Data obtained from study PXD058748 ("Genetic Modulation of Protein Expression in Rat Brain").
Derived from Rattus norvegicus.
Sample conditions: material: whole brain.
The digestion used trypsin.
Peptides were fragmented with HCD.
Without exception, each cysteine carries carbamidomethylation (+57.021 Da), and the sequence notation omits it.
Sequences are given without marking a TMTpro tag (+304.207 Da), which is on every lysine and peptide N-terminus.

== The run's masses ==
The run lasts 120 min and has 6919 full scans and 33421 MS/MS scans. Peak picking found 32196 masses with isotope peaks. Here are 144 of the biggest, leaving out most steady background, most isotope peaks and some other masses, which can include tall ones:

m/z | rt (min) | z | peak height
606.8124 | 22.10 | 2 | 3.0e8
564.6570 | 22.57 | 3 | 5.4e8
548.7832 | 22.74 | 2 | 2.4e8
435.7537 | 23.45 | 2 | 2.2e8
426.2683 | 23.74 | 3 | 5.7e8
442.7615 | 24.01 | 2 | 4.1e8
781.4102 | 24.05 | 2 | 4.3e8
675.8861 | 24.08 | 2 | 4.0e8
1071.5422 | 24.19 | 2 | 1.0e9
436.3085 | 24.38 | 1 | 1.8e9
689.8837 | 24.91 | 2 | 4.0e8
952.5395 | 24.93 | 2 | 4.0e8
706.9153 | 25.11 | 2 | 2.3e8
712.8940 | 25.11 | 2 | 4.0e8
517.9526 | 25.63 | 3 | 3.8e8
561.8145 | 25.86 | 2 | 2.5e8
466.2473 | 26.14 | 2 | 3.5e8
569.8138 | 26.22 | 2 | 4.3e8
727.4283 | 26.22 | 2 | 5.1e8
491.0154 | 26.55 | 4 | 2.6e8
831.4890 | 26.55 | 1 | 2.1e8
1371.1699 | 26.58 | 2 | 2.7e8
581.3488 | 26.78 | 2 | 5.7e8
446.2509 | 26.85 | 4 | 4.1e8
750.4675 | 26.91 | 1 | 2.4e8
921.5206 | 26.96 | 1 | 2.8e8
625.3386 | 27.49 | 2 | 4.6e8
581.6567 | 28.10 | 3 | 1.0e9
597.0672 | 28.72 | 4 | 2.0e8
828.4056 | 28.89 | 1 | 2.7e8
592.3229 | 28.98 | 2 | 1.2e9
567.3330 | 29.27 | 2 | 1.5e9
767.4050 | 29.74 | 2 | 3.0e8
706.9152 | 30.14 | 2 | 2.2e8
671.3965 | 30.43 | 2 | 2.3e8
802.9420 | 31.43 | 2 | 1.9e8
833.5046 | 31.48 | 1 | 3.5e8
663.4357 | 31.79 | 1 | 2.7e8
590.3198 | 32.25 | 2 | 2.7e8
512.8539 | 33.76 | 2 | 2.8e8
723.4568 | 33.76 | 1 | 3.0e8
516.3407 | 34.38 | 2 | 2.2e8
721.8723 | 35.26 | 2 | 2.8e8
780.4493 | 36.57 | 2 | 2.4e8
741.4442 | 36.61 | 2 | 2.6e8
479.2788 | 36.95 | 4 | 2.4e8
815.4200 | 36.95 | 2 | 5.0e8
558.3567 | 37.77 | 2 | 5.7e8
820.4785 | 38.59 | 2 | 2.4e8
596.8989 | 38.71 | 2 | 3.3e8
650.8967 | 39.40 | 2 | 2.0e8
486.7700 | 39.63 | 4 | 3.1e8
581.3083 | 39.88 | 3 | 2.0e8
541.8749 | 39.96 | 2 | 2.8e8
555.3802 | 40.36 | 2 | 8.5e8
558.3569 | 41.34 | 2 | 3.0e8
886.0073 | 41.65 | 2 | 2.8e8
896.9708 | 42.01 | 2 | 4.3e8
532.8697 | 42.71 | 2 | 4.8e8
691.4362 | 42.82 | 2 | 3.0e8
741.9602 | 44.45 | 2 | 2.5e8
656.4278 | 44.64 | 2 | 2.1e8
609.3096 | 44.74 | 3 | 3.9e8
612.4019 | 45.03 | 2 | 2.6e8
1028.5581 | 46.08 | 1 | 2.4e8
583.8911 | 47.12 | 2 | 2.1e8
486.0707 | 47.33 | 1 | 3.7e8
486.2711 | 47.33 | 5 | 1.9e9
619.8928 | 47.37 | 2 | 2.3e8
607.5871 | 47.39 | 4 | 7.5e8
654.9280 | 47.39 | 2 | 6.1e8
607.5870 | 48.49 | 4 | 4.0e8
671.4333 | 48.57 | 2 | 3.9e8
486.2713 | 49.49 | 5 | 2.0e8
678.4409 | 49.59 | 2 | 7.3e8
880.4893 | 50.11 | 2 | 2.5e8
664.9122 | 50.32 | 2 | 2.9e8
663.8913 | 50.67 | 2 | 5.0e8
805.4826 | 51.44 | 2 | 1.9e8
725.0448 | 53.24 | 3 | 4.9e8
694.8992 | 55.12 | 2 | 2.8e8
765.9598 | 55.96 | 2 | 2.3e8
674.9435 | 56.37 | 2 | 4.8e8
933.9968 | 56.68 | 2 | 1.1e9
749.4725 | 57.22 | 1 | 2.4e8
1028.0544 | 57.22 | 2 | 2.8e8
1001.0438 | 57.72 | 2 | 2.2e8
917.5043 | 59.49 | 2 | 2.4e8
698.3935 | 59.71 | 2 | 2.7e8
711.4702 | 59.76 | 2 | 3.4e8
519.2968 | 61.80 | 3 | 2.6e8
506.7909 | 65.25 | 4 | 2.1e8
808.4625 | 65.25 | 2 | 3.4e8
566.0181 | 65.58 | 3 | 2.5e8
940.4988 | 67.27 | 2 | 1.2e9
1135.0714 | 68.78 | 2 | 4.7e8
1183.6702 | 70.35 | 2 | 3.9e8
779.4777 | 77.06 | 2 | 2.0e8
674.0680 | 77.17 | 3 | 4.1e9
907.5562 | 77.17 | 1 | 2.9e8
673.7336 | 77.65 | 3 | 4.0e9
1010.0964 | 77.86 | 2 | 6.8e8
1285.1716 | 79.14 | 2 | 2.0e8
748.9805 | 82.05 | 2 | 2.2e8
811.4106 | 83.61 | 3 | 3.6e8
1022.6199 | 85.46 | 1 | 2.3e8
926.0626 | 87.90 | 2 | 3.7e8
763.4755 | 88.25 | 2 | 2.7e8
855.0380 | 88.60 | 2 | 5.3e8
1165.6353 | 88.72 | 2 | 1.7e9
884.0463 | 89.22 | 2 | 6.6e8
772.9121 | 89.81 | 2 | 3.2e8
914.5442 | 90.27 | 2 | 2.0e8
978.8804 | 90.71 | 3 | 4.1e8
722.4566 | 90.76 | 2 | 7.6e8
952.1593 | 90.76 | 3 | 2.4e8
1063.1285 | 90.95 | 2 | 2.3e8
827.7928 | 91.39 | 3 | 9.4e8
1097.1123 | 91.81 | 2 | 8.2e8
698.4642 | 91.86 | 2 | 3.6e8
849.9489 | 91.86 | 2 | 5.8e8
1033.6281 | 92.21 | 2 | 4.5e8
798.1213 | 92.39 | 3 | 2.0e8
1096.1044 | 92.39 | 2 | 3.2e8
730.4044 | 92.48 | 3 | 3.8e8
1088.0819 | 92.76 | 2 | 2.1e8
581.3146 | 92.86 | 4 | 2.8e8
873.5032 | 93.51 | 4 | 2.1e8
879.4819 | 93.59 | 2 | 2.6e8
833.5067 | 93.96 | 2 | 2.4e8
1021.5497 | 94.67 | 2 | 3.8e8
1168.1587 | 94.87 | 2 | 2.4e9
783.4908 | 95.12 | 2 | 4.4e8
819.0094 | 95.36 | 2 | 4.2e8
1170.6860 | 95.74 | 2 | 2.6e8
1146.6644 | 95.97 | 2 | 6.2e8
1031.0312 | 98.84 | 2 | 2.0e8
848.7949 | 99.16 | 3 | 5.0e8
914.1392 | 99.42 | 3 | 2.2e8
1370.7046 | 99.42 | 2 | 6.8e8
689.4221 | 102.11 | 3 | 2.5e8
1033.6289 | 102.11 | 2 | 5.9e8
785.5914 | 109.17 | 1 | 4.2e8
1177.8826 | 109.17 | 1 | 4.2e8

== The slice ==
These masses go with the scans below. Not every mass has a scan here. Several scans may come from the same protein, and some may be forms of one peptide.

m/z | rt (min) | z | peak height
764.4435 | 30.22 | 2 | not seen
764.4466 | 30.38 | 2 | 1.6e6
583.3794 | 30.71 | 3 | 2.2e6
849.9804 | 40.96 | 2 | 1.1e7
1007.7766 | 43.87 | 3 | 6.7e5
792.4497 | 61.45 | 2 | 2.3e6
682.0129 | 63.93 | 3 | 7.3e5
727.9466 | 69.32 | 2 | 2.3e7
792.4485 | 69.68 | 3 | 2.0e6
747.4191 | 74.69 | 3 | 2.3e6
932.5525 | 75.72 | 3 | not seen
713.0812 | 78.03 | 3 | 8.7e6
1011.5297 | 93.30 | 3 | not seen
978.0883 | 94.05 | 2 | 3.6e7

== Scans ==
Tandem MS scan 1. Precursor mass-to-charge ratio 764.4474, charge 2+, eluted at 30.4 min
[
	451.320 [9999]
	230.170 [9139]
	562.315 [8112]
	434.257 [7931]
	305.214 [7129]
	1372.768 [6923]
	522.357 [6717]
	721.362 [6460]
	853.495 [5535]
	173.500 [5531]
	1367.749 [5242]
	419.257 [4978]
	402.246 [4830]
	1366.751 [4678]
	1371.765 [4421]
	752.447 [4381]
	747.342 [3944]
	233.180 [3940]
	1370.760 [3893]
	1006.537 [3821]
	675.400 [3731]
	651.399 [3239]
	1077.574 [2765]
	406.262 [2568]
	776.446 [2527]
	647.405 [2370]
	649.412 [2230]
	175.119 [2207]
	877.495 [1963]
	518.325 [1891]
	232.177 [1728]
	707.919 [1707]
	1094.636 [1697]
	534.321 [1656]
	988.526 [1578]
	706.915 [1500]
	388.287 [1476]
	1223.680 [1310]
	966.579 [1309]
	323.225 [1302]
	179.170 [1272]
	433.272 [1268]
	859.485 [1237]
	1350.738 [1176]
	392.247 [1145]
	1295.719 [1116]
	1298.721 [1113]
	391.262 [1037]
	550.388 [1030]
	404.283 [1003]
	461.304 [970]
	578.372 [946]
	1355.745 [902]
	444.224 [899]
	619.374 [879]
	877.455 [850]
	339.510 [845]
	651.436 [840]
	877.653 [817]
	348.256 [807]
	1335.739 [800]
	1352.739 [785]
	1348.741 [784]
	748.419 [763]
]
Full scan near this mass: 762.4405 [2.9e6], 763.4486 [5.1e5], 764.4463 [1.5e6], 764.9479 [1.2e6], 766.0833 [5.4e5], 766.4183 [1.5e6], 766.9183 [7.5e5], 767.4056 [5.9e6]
Identified fragments: y1 at 451.320; y2 at 522.357; y3 at 651.399; y4 at 752.447; y5 at 853.495; y6 at 966.579; y7 at 1094.636; b1 at 434.257; b2 at 562.315; b3 at 675.400; b4 at 776.446; b5 at 877.495; b6 at 1006.537; b7 at 1077.574; b5-H2O at 859.485; b6-H2O at 988.526; a1 at 406.262; a2 at 534.321; a3 at 647.405; cleaved tag at 305.214
Proposed sequence: EQLTTEAK - very high, 99%

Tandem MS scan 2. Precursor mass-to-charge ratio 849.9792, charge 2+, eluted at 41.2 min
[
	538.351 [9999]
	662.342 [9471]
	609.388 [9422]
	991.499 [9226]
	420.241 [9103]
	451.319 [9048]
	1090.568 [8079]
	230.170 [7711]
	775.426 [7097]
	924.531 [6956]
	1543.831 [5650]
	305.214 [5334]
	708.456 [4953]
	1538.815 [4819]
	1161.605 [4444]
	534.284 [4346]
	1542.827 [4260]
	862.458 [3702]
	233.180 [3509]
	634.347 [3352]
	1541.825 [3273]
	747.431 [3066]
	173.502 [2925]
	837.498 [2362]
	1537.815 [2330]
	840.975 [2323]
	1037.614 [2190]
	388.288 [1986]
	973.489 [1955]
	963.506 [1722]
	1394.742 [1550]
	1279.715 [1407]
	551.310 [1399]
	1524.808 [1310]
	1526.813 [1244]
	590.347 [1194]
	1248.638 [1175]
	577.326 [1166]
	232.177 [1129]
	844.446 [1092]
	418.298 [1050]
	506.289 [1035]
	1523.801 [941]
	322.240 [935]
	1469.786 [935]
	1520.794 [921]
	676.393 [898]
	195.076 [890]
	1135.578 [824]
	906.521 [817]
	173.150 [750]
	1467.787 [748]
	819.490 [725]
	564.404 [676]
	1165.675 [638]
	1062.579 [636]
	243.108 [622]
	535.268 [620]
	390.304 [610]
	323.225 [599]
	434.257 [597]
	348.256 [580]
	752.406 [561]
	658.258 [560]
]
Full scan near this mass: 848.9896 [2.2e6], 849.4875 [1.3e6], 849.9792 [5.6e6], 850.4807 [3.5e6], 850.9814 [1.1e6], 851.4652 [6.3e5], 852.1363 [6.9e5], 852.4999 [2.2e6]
Identified fragments: y1 at 451.319; y2 at 538.351; y3 at 609.388; y4 at 708.456; y5 at 837.498; y6 at 924.531; y7 at 1037.614; y8 at 1165.675; y9 at 1279.715; b1 at 420.241; b2 at 534.284; b3 at 662.342; b4 at 775.426; b5 at 862.458; b6 at 991.499; b7 at 1090.568; b8 at 1161.605; b9 at 1248.638; y5-H2O at 819.490; y6-H2O at 906.521; b5-H2O at 844.446; b6-H2O at 973.489; a2 at 506.289; a3 at 634.347; a4 at 747.431; a6 at 963.506; a7 at 1062.579; prec-H2O++ at 840.975; NQ internal at 243.108; cleaved tag at 305.214
Proposed sequence: DNQLSEVASK - very high, 99%

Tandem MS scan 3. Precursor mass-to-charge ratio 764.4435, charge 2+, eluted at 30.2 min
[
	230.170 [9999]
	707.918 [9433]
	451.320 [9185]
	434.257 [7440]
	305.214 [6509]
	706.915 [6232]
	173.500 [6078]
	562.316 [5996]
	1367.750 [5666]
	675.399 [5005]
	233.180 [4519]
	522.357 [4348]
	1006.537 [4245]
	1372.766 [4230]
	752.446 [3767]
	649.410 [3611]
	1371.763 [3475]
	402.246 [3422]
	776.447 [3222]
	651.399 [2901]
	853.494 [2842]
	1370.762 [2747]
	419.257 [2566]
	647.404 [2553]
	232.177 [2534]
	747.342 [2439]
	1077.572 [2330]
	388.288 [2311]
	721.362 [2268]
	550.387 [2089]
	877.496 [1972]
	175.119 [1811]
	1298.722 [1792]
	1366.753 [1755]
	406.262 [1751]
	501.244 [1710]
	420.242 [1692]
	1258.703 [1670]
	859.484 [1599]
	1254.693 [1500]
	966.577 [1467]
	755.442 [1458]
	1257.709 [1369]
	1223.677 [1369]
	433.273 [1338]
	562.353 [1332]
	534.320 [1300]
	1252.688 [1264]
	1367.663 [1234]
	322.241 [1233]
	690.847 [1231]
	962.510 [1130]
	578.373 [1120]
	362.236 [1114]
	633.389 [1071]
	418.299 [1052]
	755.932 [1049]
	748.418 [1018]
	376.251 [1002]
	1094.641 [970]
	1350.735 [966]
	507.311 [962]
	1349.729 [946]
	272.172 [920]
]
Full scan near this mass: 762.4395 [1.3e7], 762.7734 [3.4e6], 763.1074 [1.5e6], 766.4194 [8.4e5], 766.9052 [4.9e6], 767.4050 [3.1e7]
The same precursor as scan 1 and at about the same time. Shared peaks include scan 1's b7, y1, y2, y3, y4, y5, y6 and y7.
Identified fragments: y1 at 451.320; y2 at 522.357; y3 at 651.399; y4 at 752.446; y5 at 853.494; y6 at 966.577; y7 at 1094.641; b1 at 434.257; b2 at 562.316; b3 at 675.399; b4 at 776.447; b5 at 877.496; b6 at 1006.537; b7 at 1077.572; y3-H2O at 633.389; b5-H2O at 859.484; a1 at 406.262; a2 at 534.320; a3 at 647.404; prec-H2O++ at 755.442; prec-NH3++ at 755.932; cleaved tag at 305.214
Proposed sequence: EQLTTEAK - very high, 99%

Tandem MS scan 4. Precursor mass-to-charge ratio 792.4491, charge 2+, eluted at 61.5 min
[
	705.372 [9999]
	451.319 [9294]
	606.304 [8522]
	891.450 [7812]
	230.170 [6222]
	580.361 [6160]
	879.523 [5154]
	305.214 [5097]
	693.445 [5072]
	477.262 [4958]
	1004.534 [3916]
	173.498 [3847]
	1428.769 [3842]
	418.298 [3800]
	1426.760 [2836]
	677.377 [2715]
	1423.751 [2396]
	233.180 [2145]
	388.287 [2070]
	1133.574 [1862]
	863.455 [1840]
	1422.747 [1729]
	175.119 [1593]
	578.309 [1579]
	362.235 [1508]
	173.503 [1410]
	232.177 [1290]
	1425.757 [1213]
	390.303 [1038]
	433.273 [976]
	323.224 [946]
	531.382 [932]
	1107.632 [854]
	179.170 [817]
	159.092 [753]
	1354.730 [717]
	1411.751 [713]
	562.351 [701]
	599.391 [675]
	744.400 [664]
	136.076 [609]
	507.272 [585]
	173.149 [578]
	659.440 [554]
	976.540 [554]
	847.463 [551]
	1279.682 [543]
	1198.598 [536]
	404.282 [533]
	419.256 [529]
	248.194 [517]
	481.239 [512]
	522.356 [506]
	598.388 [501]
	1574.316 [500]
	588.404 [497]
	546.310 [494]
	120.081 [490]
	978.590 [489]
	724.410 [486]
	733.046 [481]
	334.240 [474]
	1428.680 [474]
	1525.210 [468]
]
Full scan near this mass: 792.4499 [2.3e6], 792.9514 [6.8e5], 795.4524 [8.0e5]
Identified fragments: y1 at 451.319; y2 at 580.361; y3 at 693.445; y4 at 879.523; y5 at 978.590; y6 at 1107.632; b1 at 362.235; b2 at 477.262; b3 at 606.304; b4 at 705.372; b5 at 891.450; b6 at 1004.534; b7 at 1133.574; y2-H2O at 562.351; a1 at 334.240; a3 at 578.309; a4 at 677.377; a5 at 863.455; a6 at 976.540; imm W at 159.092; cleaved tag at 305.214
Proposed sequence: GDEVWIEK - very high, 99%

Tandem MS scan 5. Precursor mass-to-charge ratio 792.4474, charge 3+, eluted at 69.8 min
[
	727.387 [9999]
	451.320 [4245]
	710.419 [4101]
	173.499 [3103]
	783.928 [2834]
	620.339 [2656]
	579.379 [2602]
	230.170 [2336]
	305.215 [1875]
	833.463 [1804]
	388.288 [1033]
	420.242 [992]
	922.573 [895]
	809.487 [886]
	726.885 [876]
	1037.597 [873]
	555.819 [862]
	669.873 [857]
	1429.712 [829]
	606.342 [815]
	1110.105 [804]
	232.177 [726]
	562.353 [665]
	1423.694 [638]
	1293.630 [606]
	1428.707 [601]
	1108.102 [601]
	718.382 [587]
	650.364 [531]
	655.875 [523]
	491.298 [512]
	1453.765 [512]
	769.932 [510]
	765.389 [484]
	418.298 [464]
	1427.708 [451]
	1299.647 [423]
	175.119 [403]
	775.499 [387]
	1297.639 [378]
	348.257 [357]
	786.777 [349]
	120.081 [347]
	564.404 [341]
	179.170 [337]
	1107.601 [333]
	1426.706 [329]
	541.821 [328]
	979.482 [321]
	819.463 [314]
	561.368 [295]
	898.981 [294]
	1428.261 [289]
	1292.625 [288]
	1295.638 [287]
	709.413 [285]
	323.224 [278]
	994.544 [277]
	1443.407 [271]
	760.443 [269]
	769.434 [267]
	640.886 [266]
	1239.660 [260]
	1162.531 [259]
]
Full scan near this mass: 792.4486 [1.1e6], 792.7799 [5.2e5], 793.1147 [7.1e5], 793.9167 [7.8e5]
Identified fragments: y1 at 451.320; y2 at 579.379; y3 at 710.419; y4 at 809.487; y5 at 922.573; y6 at 1037.597; b1 at 420.242; b3++ at 491.298; b4++ at 555.819; b5 at 1239.660; b5++ at 620.339; b6++ at 669.873; b7 at 1453.765; b7++ at 727.387; b8++ at 783.928; b9++ at 833.463; b10++ at 898.981; y2-H2O at 561.368; y2-NH3 at 562.353; b7-H2O++ at 718.382; prec-NH3+++ at 786.777; cleaved tag at 305.215
Proposed sequence: DKEEEVDLVMQK - very high, 99%

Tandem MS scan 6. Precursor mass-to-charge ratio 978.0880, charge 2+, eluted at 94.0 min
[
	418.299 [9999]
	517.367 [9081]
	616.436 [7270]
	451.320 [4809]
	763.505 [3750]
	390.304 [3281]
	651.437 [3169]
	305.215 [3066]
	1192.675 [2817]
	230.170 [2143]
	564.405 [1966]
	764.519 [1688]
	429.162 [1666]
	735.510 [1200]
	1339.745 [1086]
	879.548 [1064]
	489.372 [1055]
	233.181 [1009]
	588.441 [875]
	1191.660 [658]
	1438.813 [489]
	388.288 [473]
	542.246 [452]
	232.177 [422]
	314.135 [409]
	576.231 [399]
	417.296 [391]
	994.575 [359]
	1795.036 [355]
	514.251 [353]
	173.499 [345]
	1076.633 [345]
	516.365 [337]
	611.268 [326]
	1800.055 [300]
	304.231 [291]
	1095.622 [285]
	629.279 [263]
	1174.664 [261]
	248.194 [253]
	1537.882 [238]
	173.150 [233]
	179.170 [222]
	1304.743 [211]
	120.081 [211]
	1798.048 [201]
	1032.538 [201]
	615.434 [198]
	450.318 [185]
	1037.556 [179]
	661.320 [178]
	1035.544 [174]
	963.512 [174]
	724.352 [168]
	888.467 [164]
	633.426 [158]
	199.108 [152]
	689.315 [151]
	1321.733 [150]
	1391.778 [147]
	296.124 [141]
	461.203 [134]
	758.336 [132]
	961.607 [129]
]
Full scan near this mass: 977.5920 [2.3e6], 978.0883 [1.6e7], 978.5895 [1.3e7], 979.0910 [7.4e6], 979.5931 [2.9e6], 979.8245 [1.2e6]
Identified fragments: y1 at 451.320; y2 at 564.405; y3 at 651.437; y4 at 764.519; y5 at 879.548; y6 at 994.575; y7 at 1095.622; y8 at 1192.675; y9 at 1339.745; y10 at 1438.813; y11 at 1537.882; b1 at 418.299; b2 at 517.367; b3 at 616.436; b4 at 763.505; b6 at 961.607; b7 at 1076.633; b8 at 1191.660; b9 at 1304.743; b10 at 1391.778; y3-H2O at 633.426; y8-H2O at 1174.664; y9-H2O at 1321.733; a1 at 390.304; a2 at 489.372; a3 at 588.441; a4 at 735.510; PT internal at 199.108; PTD-H2O internal at 296.124; PTD internal at 314.135; PTDD internal at 429.162; FPTD internal at 461.203; PTDDI internal at 542.246; PTDDIS internal at 629.279; imm F at 120.081; cleaved tag at 305.215
Proposed sequence: LVVFPTDDISLK - very high, 99%

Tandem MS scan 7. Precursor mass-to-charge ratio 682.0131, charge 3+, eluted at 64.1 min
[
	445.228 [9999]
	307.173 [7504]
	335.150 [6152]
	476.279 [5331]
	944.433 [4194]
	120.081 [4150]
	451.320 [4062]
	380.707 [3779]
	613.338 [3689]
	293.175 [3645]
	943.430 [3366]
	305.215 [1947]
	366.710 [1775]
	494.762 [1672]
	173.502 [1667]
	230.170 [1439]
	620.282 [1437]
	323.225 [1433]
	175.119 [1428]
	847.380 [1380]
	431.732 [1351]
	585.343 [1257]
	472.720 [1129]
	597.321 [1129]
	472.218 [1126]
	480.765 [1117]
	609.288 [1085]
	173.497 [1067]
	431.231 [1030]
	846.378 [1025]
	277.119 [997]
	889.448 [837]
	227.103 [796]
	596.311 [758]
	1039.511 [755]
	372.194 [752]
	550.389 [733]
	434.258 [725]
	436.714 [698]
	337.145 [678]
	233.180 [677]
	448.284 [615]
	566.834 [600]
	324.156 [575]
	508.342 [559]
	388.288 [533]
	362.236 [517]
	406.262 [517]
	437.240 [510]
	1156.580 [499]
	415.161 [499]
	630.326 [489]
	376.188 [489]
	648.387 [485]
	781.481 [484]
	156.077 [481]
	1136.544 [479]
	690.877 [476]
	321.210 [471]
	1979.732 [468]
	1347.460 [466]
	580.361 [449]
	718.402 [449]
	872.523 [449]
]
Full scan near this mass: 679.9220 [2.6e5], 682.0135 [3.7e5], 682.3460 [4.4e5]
Identified fragments: y1 at 175.119; y2 at 335.150; y5 at 620.282; y7 at 846.378; y8 at 943.430; y8++ at 472.218; b1 at 362.236; b2 at 476.279; b3 at 613.338; b3++ at 307.173; b4++ at 380.707; b5 at 889.448; b5++ at 445.228; b6++ at 494.762; b3-NH3 at 596.311; b4-NH3++ at 372.194; b5-NH3++ at 436.714; a2 at 448.284; a3 at 585.343; PE internal at 227.103; FE internal at 277.119; PPE internal at 324.156; FEV internal at 376.188; LPPE internal at 437.240; PPELGD internal at 609.288; imm F at 120.081; cleaved tag at 305.215; y8++ 13C at 472.720
Proposed sequence: GNHFEVLPPELGDCR - very high, 99%

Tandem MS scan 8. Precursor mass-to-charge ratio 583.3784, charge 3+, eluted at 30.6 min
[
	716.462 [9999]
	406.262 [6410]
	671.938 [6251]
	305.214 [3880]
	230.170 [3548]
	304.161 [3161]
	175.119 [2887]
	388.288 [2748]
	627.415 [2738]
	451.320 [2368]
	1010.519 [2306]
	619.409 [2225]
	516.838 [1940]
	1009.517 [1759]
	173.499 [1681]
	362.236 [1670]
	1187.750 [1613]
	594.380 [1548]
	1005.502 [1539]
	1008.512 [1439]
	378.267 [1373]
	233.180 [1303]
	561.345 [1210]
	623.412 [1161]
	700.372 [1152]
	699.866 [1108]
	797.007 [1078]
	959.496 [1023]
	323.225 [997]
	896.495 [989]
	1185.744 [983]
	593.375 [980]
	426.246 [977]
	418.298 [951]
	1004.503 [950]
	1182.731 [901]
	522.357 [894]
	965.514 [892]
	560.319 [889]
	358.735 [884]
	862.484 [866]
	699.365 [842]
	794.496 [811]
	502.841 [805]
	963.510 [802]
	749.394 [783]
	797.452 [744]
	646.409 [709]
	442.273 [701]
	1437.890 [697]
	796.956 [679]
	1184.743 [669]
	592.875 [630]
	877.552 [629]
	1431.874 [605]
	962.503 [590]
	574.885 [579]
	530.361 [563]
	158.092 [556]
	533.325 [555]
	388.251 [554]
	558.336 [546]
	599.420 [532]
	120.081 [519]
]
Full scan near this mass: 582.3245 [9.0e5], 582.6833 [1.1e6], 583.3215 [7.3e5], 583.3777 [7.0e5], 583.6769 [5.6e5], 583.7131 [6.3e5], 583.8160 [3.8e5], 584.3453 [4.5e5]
Identified fragments: y1 at 451.320; y2 at 522.357; y3 at 619.409; y4 at 716.462; y4++ at 358.735; y5++ at 574.885; y6++ at 623.412; y7++ at 671.938; b1 at 406.262; b4++ at 516.838; a1 at 378.267; PPK internal at 627.415; cleaved tag at 305.214
Proposed sequence: TPPKPPAK - very high, 99%

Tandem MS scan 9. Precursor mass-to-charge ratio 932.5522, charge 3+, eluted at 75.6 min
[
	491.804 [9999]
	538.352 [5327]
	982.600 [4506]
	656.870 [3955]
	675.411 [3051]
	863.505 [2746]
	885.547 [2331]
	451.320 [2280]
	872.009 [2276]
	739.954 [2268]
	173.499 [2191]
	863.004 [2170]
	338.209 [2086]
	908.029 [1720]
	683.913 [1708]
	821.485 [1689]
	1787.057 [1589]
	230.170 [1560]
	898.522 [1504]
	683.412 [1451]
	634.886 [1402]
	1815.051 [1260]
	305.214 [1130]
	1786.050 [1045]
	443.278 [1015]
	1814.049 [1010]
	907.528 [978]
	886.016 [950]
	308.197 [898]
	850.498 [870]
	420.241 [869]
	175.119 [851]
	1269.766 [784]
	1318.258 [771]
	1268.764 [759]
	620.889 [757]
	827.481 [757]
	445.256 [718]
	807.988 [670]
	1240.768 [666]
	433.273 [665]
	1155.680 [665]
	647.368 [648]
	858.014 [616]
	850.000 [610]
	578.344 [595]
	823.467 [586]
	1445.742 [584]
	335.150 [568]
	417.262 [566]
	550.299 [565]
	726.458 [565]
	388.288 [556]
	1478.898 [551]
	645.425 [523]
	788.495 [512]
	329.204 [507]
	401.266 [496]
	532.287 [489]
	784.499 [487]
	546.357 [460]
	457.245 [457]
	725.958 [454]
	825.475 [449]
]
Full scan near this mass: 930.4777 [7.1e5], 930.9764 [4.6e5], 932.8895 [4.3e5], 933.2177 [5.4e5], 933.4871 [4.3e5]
Identified fragments: y1 at 451.320; y2 at 538.352; y3 at 675.411; y3++ at 338.209; y4 at 788.495; y5 at 885.547; y5++ at 443.278; y6 at 982.600; y6++ at 491.804; b1 at 433.273; b2 at 546.357; b3 at 645.425; b4++ at 401.266; b7 at 1155.680; b7++ at 578.344; b8 at 1268.764; b8++ at 634.886; b9++ at 683.412; b10 at 1478.898; b10++ at 739.954; b11++ at 821.485; b12++ at 872.009; b13 at 1814.049; b13++ at 907.528; y3-H2O++ at 329.204; b4-NH3 at 784.499; b12-H2O++ at 863.004; b12-NH3++ at 863.505; b13-H2O++ at 898.522; a8 at 1240.768; a13 at 1786.050; PPL internal at 308.197; PPLH internal at 445.256; PPLHS internal at 532.287; cleaved tag at 305.214; b9++ 13C at 683.913; b13++ 13C at 908.029; b8 13C at 1269.766; a13 13C at 1787.057; b13 13C at 1815.051
Proposed sequence: QLVRPEQLPIYTAPPLHSK - very high, 99%

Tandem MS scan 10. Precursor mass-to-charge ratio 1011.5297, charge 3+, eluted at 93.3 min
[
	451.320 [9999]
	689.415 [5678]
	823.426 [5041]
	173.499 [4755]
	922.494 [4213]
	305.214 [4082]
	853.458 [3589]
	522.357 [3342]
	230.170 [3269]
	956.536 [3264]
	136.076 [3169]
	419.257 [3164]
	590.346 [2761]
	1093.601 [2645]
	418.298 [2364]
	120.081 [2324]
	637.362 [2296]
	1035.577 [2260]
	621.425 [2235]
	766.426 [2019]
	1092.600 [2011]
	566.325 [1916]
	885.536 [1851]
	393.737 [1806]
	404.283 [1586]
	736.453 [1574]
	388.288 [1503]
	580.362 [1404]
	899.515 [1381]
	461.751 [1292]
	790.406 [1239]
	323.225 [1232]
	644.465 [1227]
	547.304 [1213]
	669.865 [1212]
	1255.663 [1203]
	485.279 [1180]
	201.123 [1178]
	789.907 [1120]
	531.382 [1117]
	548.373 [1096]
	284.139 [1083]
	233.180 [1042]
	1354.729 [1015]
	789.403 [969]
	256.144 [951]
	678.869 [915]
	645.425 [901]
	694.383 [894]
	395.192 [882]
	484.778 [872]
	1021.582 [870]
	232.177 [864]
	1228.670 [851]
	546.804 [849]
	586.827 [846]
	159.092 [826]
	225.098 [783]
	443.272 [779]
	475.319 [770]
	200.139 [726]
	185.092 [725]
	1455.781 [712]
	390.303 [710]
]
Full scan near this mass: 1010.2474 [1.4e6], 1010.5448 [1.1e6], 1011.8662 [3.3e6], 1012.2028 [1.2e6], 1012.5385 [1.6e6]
Identified fragments: y1 at 451.320; y2 at 522.357; y3 at 621.425; y4 at 736.453; y5 at 899.515; y6 at 956.536; y7 at 1093.601; y7++ at 547.304; y11++ at 789.403; b1 at 419.257; b2 at 566.325; b3 at 637.362; b4 at 694.383; b5 at 823.426; b6 at 922.494; b7 at 1035.577; b8 at 1092.600; b9 at 1255.663; b10 at 1354.729; b11 at 1455.781; VT internal at 201.123; SH internal at 225.098; PW-CO internal at 256.144; PW internal at 284.139; imm F at 120.081; imm Y at 136.076; imm W at 159.092; cleaved tag at 305.214; y11++ 13C at 789.907; y11++ 13C2 at 790.406
Proposed sequence: NFAGEVLGYVTPWNSHGYDVAK - very high, 99%

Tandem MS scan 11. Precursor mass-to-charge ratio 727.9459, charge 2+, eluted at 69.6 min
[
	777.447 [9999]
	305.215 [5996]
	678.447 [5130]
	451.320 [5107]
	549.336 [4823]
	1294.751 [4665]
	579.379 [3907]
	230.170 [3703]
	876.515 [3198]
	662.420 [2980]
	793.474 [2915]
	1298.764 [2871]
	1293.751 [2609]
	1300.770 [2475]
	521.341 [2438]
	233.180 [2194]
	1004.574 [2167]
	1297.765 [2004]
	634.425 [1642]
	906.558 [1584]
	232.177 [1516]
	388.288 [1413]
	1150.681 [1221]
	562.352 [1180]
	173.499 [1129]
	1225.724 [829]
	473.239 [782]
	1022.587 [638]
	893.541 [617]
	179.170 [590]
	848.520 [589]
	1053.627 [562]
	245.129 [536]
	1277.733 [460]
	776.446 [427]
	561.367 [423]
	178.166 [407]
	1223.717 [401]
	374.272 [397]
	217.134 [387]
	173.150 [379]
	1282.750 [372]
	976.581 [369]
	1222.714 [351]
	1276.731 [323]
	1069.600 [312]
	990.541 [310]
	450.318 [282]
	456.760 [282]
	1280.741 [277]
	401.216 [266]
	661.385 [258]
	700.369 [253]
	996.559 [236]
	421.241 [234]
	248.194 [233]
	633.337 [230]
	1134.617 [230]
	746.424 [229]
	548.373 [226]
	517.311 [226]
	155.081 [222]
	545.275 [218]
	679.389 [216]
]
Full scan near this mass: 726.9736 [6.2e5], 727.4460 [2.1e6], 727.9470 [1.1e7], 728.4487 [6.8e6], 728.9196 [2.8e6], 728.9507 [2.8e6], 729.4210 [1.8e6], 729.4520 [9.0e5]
Identified fragments: y1 at 451.320; y2 at 579.379; y3 at 678.447; y4 at 793.474; y5 at 906.558; y6 at 1053.627; b2 at 549.336; b3 at 662.420; b4 at 777.447; b5 at 876.515; b6 at 1004.574; y2-H2O at 561.367; y2-NH3 at 562.352; y4-NH3 at 776.446; a1 at 374.272; a2 at 521.341; a3 at 634.425; a5 at 848.520; a6 at 976.581; cleaved tag at 305.215
Proposed sequence: PFLDVQK - very high, 99%

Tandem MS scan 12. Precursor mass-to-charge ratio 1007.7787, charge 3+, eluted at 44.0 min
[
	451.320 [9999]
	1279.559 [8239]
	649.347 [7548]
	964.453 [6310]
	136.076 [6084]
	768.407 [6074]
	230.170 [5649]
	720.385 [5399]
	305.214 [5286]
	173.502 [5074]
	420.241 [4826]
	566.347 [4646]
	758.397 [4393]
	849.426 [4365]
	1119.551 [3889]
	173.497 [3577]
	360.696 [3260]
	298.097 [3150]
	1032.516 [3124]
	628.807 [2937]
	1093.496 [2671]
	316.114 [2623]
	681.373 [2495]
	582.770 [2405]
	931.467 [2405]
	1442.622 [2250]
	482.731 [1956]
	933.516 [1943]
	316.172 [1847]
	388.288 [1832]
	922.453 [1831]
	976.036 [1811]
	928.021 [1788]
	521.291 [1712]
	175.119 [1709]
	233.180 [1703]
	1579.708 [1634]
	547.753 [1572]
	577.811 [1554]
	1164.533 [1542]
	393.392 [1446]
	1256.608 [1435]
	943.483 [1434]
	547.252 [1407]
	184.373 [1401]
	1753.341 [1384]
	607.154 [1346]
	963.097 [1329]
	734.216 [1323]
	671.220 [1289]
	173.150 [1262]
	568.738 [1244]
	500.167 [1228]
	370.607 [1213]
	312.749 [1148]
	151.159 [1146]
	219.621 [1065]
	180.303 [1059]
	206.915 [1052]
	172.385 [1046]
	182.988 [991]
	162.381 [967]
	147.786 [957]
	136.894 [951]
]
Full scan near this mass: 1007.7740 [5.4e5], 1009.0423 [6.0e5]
Identified fragments: y1 at 451.320; y2 at 566.347; y3 at 681.373; y4 at 768.407; y5 at 931.467; y6 at 1032.516; y7 at 1119.551; y8 at 1256.608; y8++ at 628.807; y10 at 1579.708; b1 at 420.241; b2 at 521.291; b3 at 649.347; b4 at 720.385; b5 at 849.426; b6 at 964.453; b7 at 1093.496; b8 at 1164.533; b9 at 1279.559; b10 at 1442.622; CH internal at 298.097; AED internal at 316.114; imm Y at 136.076; cleaved tag at 305.214
Proposed sequence: DTQAEDEADYYCHSTYSDDK - very high, 99%

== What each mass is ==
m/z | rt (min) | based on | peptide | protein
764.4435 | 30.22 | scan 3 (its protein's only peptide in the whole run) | EQLTTEAK | Tnip1 (rests on one peptide)
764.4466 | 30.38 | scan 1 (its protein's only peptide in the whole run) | EQLTTEAK | Tnip1 (rests on one peptide)
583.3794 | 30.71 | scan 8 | TPPKPPAK | Nolc1
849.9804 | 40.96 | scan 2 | DNQLSEVASK | Nolc1
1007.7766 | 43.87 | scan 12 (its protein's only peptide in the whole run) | DTQAEDEADYYCHSTYSDDK | Ig-like domain-containing protein (A0ABK0LMJ9) (rests on one peptide)
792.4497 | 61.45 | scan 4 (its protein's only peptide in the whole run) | GDEVWIEK | C1qa (rests on one peptide)
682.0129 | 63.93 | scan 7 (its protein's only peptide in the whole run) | GNHFEVLPPELGDCR | Lrrc8c (rests on one peptide)
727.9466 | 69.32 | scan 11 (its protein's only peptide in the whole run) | PFLDVQK | NADH dehydrogenase [ubiquinone] iron-sulfur protein 5 (A6IS32) (rests on one peptide)
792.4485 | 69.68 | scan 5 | DKEEEVDLVMQK | Cdc42bpa
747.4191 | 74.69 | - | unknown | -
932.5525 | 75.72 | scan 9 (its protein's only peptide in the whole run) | QLVRPEQLPIYTAPPLHSK | Apool (rests on one peptide)
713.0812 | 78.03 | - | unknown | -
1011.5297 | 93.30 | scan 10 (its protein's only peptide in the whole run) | NFAGEVLGYVTPWNSHGYDVAK | Chid1 (rests on one peptide)
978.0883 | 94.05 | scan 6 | LVVFPTDDISLK | L1cam

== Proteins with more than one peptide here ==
- Scans 2 and 8: 2 peptides of Nucleolar and coiled-body phosphoprotein 1 (Nolc1, P41777). These scans cover residues 24-33 and 493-500 of its 704 residues.